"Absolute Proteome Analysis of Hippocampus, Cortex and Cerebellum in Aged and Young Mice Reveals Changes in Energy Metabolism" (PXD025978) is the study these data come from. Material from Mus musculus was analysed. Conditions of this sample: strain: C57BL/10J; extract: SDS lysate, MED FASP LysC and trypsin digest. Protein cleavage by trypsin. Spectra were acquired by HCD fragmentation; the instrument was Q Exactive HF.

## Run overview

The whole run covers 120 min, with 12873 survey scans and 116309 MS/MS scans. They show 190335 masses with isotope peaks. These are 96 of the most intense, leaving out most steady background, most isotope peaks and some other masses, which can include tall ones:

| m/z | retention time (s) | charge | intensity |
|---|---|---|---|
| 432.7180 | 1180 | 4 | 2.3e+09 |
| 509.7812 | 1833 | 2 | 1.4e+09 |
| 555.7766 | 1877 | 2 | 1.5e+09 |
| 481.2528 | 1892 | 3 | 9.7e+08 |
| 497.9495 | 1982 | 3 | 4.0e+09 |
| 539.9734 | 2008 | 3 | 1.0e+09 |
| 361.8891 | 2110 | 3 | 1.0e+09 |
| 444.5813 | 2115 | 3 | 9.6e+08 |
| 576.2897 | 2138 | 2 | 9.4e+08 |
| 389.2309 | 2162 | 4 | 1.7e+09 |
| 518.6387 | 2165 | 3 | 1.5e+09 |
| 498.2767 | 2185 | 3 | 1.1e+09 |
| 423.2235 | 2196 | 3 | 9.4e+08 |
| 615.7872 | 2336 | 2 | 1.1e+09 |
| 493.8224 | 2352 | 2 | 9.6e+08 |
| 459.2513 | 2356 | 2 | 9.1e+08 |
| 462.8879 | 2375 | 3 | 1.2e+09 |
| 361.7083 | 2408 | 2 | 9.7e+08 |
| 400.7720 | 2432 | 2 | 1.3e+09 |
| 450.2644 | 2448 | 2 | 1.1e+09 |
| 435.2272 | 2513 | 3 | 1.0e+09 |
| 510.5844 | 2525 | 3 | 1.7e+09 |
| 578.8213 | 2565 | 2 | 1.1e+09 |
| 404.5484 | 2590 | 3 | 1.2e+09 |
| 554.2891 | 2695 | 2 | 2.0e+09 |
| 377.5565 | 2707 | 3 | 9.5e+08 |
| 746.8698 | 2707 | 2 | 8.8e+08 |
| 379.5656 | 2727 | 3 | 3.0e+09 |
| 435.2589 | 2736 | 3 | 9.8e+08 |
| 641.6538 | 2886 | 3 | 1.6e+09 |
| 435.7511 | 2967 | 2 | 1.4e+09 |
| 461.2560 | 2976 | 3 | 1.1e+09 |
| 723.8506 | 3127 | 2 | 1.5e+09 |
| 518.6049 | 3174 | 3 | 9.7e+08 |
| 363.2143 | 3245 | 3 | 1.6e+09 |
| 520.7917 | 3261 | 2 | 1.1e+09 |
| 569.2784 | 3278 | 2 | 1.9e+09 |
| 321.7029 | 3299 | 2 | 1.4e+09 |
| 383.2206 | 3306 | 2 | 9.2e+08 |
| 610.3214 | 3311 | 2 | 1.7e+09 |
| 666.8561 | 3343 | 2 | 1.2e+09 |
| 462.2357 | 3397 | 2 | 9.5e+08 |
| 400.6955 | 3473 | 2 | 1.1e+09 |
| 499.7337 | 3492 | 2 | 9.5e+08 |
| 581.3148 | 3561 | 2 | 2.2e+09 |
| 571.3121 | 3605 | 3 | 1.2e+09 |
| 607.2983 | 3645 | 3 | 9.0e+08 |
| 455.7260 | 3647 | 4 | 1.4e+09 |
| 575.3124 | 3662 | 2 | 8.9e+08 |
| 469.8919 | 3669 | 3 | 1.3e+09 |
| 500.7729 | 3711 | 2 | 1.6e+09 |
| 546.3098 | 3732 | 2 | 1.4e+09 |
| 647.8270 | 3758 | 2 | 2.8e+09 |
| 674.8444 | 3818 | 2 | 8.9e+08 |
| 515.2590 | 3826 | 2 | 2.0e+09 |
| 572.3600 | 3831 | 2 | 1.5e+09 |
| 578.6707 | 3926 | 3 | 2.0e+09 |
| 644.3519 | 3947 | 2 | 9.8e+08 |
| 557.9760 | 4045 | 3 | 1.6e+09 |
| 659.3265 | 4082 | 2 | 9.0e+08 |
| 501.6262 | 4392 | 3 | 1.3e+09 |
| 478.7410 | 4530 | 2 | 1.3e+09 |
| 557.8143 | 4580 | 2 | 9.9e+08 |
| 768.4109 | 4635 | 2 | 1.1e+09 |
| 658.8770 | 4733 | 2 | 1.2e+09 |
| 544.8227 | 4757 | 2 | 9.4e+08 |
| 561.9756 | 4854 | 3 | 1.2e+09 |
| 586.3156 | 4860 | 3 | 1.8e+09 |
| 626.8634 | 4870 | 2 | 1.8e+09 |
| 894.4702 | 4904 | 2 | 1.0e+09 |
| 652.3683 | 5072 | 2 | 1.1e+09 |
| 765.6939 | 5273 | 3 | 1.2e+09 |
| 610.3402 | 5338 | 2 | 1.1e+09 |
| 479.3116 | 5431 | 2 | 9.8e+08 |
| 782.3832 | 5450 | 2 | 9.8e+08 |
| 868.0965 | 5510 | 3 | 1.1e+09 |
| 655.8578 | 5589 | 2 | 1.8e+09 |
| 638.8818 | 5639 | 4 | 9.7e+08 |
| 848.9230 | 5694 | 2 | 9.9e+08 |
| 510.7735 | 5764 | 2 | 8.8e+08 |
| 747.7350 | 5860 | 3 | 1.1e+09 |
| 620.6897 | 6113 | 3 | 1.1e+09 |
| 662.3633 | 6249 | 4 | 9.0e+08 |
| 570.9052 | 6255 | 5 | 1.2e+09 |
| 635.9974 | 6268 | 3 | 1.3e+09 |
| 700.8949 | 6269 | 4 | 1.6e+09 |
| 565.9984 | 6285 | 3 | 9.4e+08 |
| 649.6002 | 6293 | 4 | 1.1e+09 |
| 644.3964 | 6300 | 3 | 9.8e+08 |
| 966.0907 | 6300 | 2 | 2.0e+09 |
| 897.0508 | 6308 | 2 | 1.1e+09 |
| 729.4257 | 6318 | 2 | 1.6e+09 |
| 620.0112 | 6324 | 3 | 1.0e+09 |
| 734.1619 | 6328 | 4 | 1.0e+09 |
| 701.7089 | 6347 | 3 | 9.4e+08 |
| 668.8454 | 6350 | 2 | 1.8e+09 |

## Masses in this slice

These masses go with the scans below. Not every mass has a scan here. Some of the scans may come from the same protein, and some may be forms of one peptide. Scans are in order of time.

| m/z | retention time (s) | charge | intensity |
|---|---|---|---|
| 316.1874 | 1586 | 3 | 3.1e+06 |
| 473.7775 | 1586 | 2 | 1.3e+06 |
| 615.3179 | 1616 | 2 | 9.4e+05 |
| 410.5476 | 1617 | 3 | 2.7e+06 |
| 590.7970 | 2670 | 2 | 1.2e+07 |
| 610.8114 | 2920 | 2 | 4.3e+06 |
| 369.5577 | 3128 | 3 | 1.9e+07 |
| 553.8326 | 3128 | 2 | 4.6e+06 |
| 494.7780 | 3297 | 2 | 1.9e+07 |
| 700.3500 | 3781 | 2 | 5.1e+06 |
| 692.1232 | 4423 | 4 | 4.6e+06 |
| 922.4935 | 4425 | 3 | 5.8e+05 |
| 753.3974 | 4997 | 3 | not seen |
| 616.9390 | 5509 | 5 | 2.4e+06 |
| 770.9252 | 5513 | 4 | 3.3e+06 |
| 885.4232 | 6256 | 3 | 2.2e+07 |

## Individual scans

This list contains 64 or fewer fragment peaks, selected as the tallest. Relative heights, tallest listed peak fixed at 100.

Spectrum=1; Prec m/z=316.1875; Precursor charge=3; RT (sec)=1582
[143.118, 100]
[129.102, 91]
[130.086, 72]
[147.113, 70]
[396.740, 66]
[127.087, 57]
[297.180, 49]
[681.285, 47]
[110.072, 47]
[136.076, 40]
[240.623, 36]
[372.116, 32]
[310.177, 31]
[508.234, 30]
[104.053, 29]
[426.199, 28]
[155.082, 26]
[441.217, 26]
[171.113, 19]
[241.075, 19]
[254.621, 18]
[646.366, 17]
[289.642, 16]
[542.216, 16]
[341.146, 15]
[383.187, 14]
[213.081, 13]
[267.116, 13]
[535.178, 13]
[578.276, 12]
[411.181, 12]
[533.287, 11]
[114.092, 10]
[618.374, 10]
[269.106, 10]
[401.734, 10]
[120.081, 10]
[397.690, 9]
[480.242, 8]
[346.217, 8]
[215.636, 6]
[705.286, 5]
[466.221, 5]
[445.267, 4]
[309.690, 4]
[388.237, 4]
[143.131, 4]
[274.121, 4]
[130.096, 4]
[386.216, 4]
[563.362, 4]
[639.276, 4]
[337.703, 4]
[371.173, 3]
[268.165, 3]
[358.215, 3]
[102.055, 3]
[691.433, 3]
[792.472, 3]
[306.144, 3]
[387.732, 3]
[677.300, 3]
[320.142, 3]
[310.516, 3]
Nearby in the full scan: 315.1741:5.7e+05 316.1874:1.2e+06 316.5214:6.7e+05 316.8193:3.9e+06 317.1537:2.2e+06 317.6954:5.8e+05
Fragment ions: 120.08 is imm. F, 127.09 is a2, 129.10 is y1-18, 130.09 is y1-17, 147.11 is y1, 155.08 is b2, 297.18 is y7^3, 337.70 is y5-17^2, 346.22 is y5^2, 386.22 is internal TQR, 387.73 is y6-18^2, 396.74 is y6^2, 445.27 is y7^2, 563.36 is y4, 792.47 is y6
Interpretation: GPTQRFIK [high, 99%]
From: Pregnancy zone protein (Pzp, Q61838)

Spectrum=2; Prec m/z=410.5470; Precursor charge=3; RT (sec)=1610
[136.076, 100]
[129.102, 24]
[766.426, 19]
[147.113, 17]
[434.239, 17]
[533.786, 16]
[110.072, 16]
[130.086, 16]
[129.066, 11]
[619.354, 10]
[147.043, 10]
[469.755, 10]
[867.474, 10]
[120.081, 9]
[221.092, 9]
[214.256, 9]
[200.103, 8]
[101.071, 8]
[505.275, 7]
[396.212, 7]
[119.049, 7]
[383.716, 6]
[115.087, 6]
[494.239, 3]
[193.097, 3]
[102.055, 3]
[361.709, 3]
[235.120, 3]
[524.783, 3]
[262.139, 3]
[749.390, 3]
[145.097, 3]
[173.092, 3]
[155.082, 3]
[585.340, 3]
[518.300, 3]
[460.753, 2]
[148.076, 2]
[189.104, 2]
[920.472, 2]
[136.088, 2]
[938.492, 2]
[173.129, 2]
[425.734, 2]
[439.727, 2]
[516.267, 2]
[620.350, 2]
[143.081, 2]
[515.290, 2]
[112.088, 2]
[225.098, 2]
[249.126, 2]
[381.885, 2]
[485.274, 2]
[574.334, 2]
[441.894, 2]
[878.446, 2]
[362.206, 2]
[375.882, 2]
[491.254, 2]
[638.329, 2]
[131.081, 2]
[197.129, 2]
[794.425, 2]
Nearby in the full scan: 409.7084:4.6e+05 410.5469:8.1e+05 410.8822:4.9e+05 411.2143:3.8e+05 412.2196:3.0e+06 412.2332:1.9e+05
Fragment ions: 101.07 is imm. Q, 112.09 is imm. R-17, 115.09 is internal AA-28, 120.08 is imm. F, 129.07 is internal GA, 129.10 is y1-18, 130.09 is y1-17, 136.08 is imm. Y, 143.08 is internal AA, 147.11 is y1, 173.09 is y3-17^2, 193.10 is a2, 200.10 is internal GAA, 221.09 is b2, 362.21 is y3, 383.72 is y6^2, 434.24 is y7^2, 460.75 is y8-18^2, 469.76 is y8^2, 505.28 is y9^2, 518.30 is y4, 524.78 is y10-18^2, 533.79 is y10^2, 619.35 is y5, 749.39 is y6-17, 766.43 is y6, 867.47 is y7, 938.49 is y8
Interpretation: YGAATFTRSQK [high, 99%]
From: Pregnancy zone protein (Pzp, Q61838)

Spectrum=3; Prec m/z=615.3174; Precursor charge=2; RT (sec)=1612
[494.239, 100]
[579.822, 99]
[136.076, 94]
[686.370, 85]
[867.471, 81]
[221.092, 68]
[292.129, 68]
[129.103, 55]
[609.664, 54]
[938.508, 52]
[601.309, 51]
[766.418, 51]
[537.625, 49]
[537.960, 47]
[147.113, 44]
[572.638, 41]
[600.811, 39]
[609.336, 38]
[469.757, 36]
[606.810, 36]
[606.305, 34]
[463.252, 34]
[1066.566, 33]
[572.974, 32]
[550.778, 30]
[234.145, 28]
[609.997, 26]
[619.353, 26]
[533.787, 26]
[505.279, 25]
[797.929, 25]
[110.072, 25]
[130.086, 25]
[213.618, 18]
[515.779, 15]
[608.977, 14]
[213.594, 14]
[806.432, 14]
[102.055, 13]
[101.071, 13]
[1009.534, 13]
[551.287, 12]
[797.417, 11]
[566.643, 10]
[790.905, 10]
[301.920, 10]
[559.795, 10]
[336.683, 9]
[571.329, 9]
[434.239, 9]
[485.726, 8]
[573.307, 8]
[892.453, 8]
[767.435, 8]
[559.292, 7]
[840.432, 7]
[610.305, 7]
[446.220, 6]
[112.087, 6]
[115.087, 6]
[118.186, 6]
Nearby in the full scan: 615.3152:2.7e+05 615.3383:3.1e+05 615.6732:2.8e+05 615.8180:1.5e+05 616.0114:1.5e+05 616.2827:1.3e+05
The same neutral mass as scan 2, at another charge and at about the same time. Shared peaks include scan 2's y5, y6, y7, y7^2, y8, y8^2, y9^2 and y10^2.
Fragment ions: 101.07 is imm. Q, 112.09 is imm. R-17, 129.10 is y1-18, 130.09 is y1-17, 136.08 is imm. Y, 147.11 is y1, 221.09 is b2, 292.13 is b3, 434.24 is y7^2, 469.76 is y8^2, 505.28 is y9^2, 533.79 is y10^2, 606.81 is prec-17^2, 619.35 is y5, 766.42 is y6, 867.47 is y7, 938.51 is y8, 1066.57 is y10
Interpretation: YGAATFTRSQK [high, 99%]
From: Pregnancy zone protein (Pzp, Q61838)

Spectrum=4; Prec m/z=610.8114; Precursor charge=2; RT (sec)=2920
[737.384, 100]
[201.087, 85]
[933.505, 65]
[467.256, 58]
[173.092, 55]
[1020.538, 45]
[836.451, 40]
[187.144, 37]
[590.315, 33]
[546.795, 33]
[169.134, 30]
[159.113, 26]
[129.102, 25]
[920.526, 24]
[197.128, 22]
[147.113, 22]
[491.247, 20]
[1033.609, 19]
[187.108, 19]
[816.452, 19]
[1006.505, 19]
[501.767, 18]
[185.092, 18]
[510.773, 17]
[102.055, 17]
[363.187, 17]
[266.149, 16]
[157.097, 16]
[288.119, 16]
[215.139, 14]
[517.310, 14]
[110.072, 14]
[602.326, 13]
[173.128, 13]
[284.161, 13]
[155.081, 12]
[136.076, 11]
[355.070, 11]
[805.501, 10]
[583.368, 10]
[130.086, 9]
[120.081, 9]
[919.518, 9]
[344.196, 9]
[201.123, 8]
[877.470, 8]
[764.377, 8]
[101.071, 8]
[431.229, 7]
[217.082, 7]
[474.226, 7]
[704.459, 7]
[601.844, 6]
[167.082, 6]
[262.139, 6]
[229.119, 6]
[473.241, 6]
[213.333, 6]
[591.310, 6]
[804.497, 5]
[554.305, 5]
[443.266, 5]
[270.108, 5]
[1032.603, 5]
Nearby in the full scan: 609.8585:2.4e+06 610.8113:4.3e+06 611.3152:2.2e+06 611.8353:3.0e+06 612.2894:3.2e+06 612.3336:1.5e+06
Fragment ions: 101.07 is imm. Q, 102.06 is imm. E, 120.08 is imm. F, 129.10 is y1-18, 130.09 is y1-17, 147.11 is y1, 157.10 is internal SP-28, 167.08 is internal SP-18, 169.13 is internal PV-28, 173.09 is a2, 185.09 is internal SP, 197.13 is internal PV, 201.09 is b2, 217.08 is internal ES, 262.14 is y2, 266.15 is internal SPV-18, 270.11 is b3-18, 284.16 is internal SPV, 288.12 is b3, 344.20 is internal PVF, 363.19 is y3, 431.23 is internal SPVF, 443.27 is internal PVFV, 467.26 is y8^2, 473.24 is y4-18, 491.25 is y4, 501.77 is y9-18^2, 510.77 is y9^2, 590.32 is y5, 737.38 is y6, 836.45 is y7, 933.51 is y8, 1020.54 is y9
Interpretation: AESPVFVQTDK [high, 99%]
From: Pregnancy zone protein (Pzp, Q61838)

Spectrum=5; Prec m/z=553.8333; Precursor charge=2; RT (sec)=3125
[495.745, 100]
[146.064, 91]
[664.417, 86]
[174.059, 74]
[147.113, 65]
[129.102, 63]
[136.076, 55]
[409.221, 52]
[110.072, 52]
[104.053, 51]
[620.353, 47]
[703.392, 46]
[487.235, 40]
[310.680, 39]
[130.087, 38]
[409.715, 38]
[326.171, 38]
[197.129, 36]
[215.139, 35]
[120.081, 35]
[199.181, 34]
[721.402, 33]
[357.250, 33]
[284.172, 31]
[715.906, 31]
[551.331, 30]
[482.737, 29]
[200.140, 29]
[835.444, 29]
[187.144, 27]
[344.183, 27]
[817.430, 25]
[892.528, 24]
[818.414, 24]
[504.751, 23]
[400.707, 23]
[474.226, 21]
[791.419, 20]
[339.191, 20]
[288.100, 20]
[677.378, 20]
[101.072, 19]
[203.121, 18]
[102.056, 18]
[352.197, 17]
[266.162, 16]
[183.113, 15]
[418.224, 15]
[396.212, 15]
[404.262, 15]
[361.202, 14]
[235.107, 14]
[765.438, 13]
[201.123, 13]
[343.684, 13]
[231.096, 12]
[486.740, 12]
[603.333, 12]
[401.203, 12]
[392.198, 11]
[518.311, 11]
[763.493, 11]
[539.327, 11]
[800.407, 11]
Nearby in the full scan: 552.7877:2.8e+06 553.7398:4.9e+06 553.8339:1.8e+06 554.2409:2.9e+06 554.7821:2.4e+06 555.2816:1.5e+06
Fragment ions: 102.06 is imm. E, 110.07 is imm. H, 129.10 is y1-18, 130.09 is y1-17, 147.11 is y1, 187.14 is a2, 197.13 is b2-18, 215.14 is b2, 266.16 is y2-18, 284.17 is y2, 326.17 is b3-18, 344.18 is b3, 518.31 is internal PALVH, 664.42 is y6, 763.49 is y7, 892.53 is y8
Interpretation: LTEVPALVHK [high, 99%]
From: Pregnancy zone protein (Pzp, Q61838)

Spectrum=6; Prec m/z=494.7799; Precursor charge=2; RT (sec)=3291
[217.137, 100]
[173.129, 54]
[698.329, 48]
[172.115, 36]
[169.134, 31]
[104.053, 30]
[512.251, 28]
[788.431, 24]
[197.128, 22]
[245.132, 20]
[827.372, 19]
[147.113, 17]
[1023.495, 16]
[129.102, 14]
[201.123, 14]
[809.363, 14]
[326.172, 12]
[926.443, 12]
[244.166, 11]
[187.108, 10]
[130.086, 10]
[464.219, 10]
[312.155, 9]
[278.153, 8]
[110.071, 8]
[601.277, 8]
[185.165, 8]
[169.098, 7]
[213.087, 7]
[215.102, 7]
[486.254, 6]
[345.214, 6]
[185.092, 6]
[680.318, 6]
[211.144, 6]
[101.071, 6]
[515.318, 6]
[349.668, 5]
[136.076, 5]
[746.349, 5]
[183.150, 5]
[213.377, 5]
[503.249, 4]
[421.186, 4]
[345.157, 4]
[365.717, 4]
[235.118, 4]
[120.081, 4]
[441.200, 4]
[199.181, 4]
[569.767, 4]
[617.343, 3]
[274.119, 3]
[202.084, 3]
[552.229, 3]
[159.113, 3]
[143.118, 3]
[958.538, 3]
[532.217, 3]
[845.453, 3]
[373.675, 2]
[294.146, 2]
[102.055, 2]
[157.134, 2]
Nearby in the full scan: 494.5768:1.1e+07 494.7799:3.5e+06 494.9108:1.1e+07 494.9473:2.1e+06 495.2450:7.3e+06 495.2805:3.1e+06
Fragment ions: 129.10 is y1-18, 130.09 is y1-17, 147.11 is y1, 173.13 is a2, 201.12 is b2, 244.17 is y2, 345.21 is y3, 515.32 is y5, 788.43 is y7
Interpretation: TVSWAVTPK [high, 99%]
From: Pregnancy zone protein (Pzp, Q61838)
Further peaks fit a co-eluting peptide: MIVDPVEPHGEMK [z=3] - 245.13 is b2, 278.15 is y2, 464.22 is y4, 601.28 is y5, 698.33 is y6, 827.37 is y7, 926.44 is y8, 1023.50 is y9

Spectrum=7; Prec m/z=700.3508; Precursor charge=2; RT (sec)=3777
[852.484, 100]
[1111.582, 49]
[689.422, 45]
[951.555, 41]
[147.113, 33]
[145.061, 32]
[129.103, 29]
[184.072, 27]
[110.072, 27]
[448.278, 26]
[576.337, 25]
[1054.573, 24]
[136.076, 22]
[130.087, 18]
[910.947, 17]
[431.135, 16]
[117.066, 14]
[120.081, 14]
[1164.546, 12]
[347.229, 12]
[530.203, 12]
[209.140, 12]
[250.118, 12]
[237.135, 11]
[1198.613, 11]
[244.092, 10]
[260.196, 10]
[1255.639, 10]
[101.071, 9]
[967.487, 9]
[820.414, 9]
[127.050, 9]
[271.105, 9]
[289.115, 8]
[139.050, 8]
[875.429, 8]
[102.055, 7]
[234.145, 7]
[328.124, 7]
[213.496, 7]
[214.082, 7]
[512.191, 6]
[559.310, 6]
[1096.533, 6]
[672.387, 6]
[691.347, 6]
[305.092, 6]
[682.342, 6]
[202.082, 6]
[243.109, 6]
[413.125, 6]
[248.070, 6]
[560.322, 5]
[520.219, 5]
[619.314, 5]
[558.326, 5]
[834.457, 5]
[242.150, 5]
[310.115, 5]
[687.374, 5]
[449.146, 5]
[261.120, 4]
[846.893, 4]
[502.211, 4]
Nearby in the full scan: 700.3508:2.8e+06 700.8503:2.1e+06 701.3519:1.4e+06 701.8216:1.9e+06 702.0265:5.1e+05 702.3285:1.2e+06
Fragment ions: 101.07 is imm. Q, 117.07 is a2, 127.05 is b2-18, 129.10 is y1-18, 130.09 is y1-17, 136.08 is imm. Y, 145.06 is b2, 147.11 is y1, 184.07 is b3-18, 202.08 is b3, 242.15 is internal LQ, 248.07 is internal SGC, 260.20 is y2, 261.12 is a4, 271.11 is b4-18, 289.12 is b4, 305.09 is internal GSGC, 328.12 is b5-18, 347.23 is y3, 431.14 is b6-18, 448.28 is y4, 449.15 is b6, 530.20 is b7-18, 558.33 is y5-18, 559.31 is y5-17, 576.34 is y5, 619.31 is y12-18^2, 672.39 is y6-17, 689.42 is y6, 691.35 is prec-18^2, 852.48 is y7, 951.56 is y8, 1111.58 is y10, 1198.61 is y11, 1255.64 is y12
Interpretation: GSGSGCVYLQTSLK [high, 99%]
From: Pregnancy zone protein (Pzp, Q61838)

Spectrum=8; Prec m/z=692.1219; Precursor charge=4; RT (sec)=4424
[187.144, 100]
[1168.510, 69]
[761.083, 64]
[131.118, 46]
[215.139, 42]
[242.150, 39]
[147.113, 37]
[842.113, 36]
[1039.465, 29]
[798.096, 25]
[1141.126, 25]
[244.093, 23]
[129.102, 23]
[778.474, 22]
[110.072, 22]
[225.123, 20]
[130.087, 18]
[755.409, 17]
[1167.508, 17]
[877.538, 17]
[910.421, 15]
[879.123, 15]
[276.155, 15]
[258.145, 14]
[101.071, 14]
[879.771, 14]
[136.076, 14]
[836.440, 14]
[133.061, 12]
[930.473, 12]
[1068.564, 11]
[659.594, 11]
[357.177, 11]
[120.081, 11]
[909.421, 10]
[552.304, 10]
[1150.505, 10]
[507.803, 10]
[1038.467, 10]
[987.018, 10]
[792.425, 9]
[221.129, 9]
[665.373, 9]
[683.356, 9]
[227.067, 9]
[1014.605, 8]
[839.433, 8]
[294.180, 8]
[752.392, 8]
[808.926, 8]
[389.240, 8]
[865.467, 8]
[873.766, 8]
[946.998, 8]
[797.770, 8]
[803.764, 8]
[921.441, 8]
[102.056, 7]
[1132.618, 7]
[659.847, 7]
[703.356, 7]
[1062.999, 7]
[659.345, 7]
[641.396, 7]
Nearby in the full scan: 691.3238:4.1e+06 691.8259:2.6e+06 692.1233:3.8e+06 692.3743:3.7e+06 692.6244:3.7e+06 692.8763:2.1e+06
Fragment ions: 101.07 is imm. Q, 102.06 is imm. E, 110.07 is imm. H, 129.10 is y1-18, 130.09 is y1-17, 136.08 is imm. Y, 147.11 is y1, 225.12 is b2-17, 242.15 is b2, 258.15 is y2-18, 276.16 is y2, 357.18 is b3, 389.24 is y3, 507.80 is y8^2, 552.30 is y4, 703.36 is b12-17^2, 761.08 is y19^3, 778.47 is y6, 803.76 is y20^3, 842.11 is y21^3, 877.54 is y7, 1014.61 is y8, 1141.13 is y19^2
Interpretation: LQDQPNIQRTEVNTNHVLIYIEK [fairly high, 90%]
From: Pregnancy zone protein (Pzp, Q61838)

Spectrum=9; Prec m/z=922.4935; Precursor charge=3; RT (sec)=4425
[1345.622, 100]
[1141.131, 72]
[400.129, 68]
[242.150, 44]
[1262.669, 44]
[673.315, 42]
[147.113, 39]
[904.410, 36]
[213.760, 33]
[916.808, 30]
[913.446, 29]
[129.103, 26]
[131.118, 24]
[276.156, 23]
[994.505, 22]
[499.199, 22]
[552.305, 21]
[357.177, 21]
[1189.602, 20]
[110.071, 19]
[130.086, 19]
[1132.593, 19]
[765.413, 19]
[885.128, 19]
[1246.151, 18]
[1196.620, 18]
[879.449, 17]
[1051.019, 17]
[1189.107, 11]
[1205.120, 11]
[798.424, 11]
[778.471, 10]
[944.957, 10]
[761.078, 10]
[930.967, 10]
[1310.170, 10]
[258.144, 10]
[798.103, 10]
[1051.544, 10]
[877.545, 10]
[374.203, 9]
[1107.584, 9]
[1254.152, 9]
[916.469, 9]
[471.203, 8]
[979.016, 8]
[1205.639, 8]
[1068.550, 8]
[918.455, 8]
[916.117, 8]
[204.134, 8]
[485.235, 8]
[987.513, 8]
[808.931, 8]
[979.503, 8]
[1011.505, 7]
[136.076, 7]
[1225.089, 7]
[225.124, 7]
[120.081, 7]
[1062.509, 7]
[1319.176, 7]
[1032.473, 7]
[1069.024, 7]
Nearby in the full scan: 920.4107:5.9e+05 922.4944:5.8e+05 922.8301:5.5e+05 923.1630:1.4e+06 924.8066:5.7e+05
The same neutral mass as scan 8, at another charge and at about the same time. Shared peaks include that scan's b2, b3, y1, y2, y4, y6, y7 and y19^2.
Fragment ions: 110.07 is imm. H, 129.10 is y1-18, 130.09 is y1-17, 136.08 is imm. Y, 147.11 is y1, 225.12 is b2-17, 242.15 is b2, 258.14 is y2-18, 276.16 is y2, 357.18 is b3, 485.24 is b4, 552.31 is y4, 778.47 is y6, 877.55 is y7, 916.47 is prec-18^3, 916.81 is prec-17^3, 944.96 is b16^2, 979.02 is y16^2, 994.51 is b17^2, 1107.58 is b19^2, 1132.59 is y19-17^2, 1141.13 is y19^2, 1189.11 is b20^2, 1189.60 is b20^2+i, 1196.62 is y20-17^2, 1254.15 is y21-17^2, 1262.67 is y21^2, 1310.17 is b22^2
Interpretation: LQDQPNIQRTEVNTNHVLIYIEK [fairly high, 90%]
From: Pregnancy zone protein (Pzp, Q61838)

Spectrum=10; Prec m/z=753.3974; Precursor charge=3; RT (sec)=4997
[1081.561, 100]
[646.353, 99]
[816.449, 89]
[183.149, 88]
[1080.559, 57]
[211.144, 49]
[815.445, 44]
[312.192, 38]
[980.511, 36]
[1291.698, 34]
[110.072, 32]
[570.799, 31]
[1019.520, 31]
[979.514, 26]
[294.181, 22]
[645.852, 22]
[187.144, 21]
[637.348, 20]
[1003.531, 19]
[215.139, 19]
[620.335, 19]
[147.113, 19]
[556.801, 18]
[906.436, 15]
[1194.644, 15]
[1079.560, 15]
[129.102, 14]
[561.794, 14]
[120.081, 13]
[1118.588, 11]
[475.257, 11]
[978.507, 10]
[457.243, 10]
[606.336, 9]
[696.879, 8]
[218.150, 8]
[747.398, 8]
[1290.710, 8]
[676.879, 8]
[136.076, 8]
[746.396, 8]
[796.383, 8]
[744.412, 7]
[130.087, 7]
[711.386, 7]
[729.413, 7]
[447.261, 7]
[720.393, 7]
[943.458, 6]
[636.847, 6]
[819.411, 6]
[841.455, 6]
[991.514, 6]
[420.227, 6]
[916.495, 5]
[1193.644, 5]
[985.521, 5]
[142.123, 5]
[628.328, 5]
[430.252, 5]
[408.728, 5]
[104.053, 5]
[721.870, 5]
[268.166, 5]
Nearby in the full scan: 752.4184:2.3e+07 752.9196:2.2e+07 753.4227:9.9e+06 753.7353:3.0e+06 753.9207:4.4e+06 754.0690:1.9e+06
Fragment ions: 104.05 is imm. M, 110.07 is imm. H, 120.08 is imm. F, 129.10 is y1-18, 130.09 is y1-17, 147.11 is y1, 561.79 is b11-18^2, 570.80 is b11^2, 620.34 is b12^2, 628.33 is y11^2, 676.88 is b13^2, 711.39 is b14-18^2, 720.39 is b14^2, 746.40 is b7, 747.40 is prec-18^3, 819.41 is y7, 841.46 is b16^2, 906.44 is y8, 916.50 is b9, 978.51 is y18-18^2, 985.52 is b10-18, 1003.53 is b10, 1019.52 is y9, 1118.59 is y10
Interpretation: ARGSIFNLGSHVLSLEQGNMK [fairly high, 90%]
From: Pregnancy zone protein (Pzp, Q61838)

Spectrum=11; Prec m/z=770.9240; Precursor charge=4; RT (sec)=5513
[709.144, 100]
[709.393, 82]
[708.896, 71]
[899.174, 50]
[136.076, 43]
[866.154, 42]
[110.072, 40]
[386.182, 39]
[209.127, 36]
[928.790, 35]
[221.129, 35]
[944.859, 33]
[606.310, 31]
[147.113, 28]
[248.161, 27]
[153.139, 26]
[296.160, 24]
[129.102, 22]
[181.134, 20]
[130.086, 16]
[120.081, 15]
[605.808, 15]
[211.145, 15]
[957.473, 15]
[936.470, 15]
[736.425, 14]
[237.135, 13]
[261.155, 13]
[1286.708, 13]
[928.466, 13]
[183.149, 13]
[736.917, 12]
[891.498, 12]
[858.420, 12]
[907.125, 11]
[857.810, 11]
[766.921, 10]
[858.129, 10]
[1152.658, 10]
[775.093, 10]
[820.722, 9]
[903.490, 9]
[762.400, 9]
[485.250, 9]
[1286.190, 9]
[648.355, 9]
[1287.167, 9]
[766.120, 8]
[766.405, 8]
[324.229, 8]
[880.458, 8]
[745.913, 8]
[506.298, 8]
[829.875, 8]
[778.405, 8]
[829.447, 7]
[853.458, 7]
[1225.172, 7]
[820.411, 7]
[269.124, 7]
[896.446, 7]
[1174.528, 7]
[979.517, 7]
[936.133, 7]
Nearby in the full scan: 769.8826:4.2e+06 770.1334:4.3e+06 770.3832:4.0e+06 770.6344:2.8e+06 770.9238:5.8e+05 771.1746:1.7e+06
Fragment ions: 110.07 is imm. H, 120.08 is imm. F, 129.10 is y1-18, 130.09 is y1-17, 136.08 is imm. Y, 147.11 is y1, 221.13 is a2, 248.16 is y2, 269.12 is internal PGN, 386.18 is b3, 485.25 is b4, 708.90 is y25^4, 709.14 is y25^4+i, 709.39 is y25^4+2i, 736.43 is y13^2, 766.41 is prec-18^4, 778.41 is y7, 857.81 is b23^3, 866.15 is y23^3, 891.50 is y8, 899.17 is y24^3, 944.86 is y25^3, 1286.19 is b23^2
Interpretation: TFHVNSGNRLLLQEVRLPDLPGNYVTK [fairly high, 90%]
From: Pregnancy zone protein (Pzp, Q61838)

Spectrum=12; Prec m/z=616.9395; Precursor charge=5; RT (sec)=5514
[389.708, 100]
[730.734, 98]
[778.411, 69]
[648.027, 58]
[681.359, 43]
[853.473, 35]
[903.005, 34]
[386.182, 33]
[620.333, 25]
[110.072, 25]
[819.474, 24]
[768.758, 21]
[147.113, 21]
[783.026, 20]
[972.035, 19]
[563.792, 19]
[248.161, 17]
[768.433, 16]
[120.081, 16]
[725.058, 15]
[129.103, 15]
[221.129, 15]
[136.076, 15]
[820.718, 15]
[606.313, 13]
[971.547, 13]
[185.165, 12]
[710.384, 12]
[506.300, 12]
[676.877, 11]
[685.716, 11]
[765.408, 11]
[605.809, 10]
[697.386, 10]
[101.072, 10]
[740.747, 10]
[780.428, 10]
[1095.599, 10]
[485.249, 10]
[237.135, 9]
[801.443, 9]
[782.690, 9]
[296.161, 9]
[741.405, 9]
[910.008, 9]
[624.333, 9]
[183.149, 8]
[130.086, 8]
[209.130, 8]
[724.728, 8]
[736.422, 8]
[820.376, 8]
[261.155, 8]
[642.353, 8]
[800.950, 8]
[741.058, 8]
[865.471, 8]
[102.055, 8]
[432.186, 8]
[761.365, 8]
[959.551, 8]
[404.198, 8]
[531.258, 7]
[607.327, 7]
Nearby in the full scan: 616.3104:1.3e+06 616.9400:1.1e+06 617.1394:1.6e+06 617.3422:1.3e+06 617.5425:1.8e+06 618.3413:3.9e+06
Same neutral mass as scan 11, at another charge and at about the same time. The peaks in common include scan 11's b3, b4, y1, y2, y7 and y13^2.
Fragment ions: 101.07 is imm. Q, 102.06 is imm. E, 110.07 is imm. H, 120.08 is imm. F, 129.10 is y1-18, 130.09 is y1-17, 136.08 is imm. Y, 147.11 is y1, 221.13 is a2, 237.14 is internal HV, 248.16 is y2, 386.18 is b3, 389.71 is y7^2, 432.19 is internal PGNY, 485.25 is b4, 531.26 is internal PGNYV, 563.79 is b10^2, 620.33 is b11^2, 624.33 is y5, 676.88 is b12^2, 681.36 is y6, 730.73 is b19^3, 736.42 is y13^2, 768.43 is b20^3, 778.41 is y7, 800.95 is y14^2, 1095.60 is b19^2
Interpretation: TFHVNSGNRLLLQEVRLPDLPGNYVTK [high, 99%]
From: Pregnancy zone protein (Pzp, Q61838)

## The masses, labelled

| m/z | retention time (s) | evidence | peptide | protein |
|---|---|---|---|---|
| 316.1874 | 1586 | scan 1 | GPTQRFIK | Pzp |
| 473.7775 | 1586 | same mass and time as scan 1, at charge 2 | GPTQRFIK | Pzp |
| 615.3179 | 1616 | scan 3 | YGAATFTRSQK | Pzp |
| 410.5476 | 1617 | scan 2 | YGAATFTRSQK | Pzp |
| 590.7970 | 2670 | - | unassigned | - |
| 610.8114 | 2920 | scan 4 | AESPVFVQTDK | Pzp |
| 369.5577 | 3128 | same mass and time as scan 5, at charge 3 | LTEVPALVHK | Pzp |
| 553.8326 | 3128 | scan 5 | LTEVPALVHK | Pzp |
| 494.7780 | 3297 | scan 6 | TVSWAVTPK | Pzp |
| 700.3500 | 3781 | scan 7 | GSGSGCVYLQTSLK | Pzp |
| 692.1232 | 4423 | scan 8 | LQDQPNIQRTEVNTNHVLIYIEK | Pzp |
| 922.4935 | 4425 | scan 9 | LQDQPNIQRTEVNTNHVLIYIEK | Pzp |
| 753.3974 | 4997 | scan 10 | ARGSIFNLGSHVLSLEQGNMK | Pzp |
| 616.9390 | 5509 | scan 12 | TFHVNSGNRLLLQEVRLPDLPGNYVTK | Pzp |
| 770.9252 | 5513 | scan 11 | TFHVNSGNRLLLQEVRLPDLPGNYVTK | Pzp |
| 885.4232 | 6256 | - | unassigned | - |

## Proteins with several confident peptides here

- Scans 1, 2, 3, 4, 5, 6, 7, 8, 9, 10, 11 and 12: 9 peptides of Pregnancy zone protein (Pzp, Q61838). These scans cover residues 107-114, 123-133, 500-520, 867-875, 899-908, 1282-1292, 1307-1347 and 1418-1440 of its 1495 residues.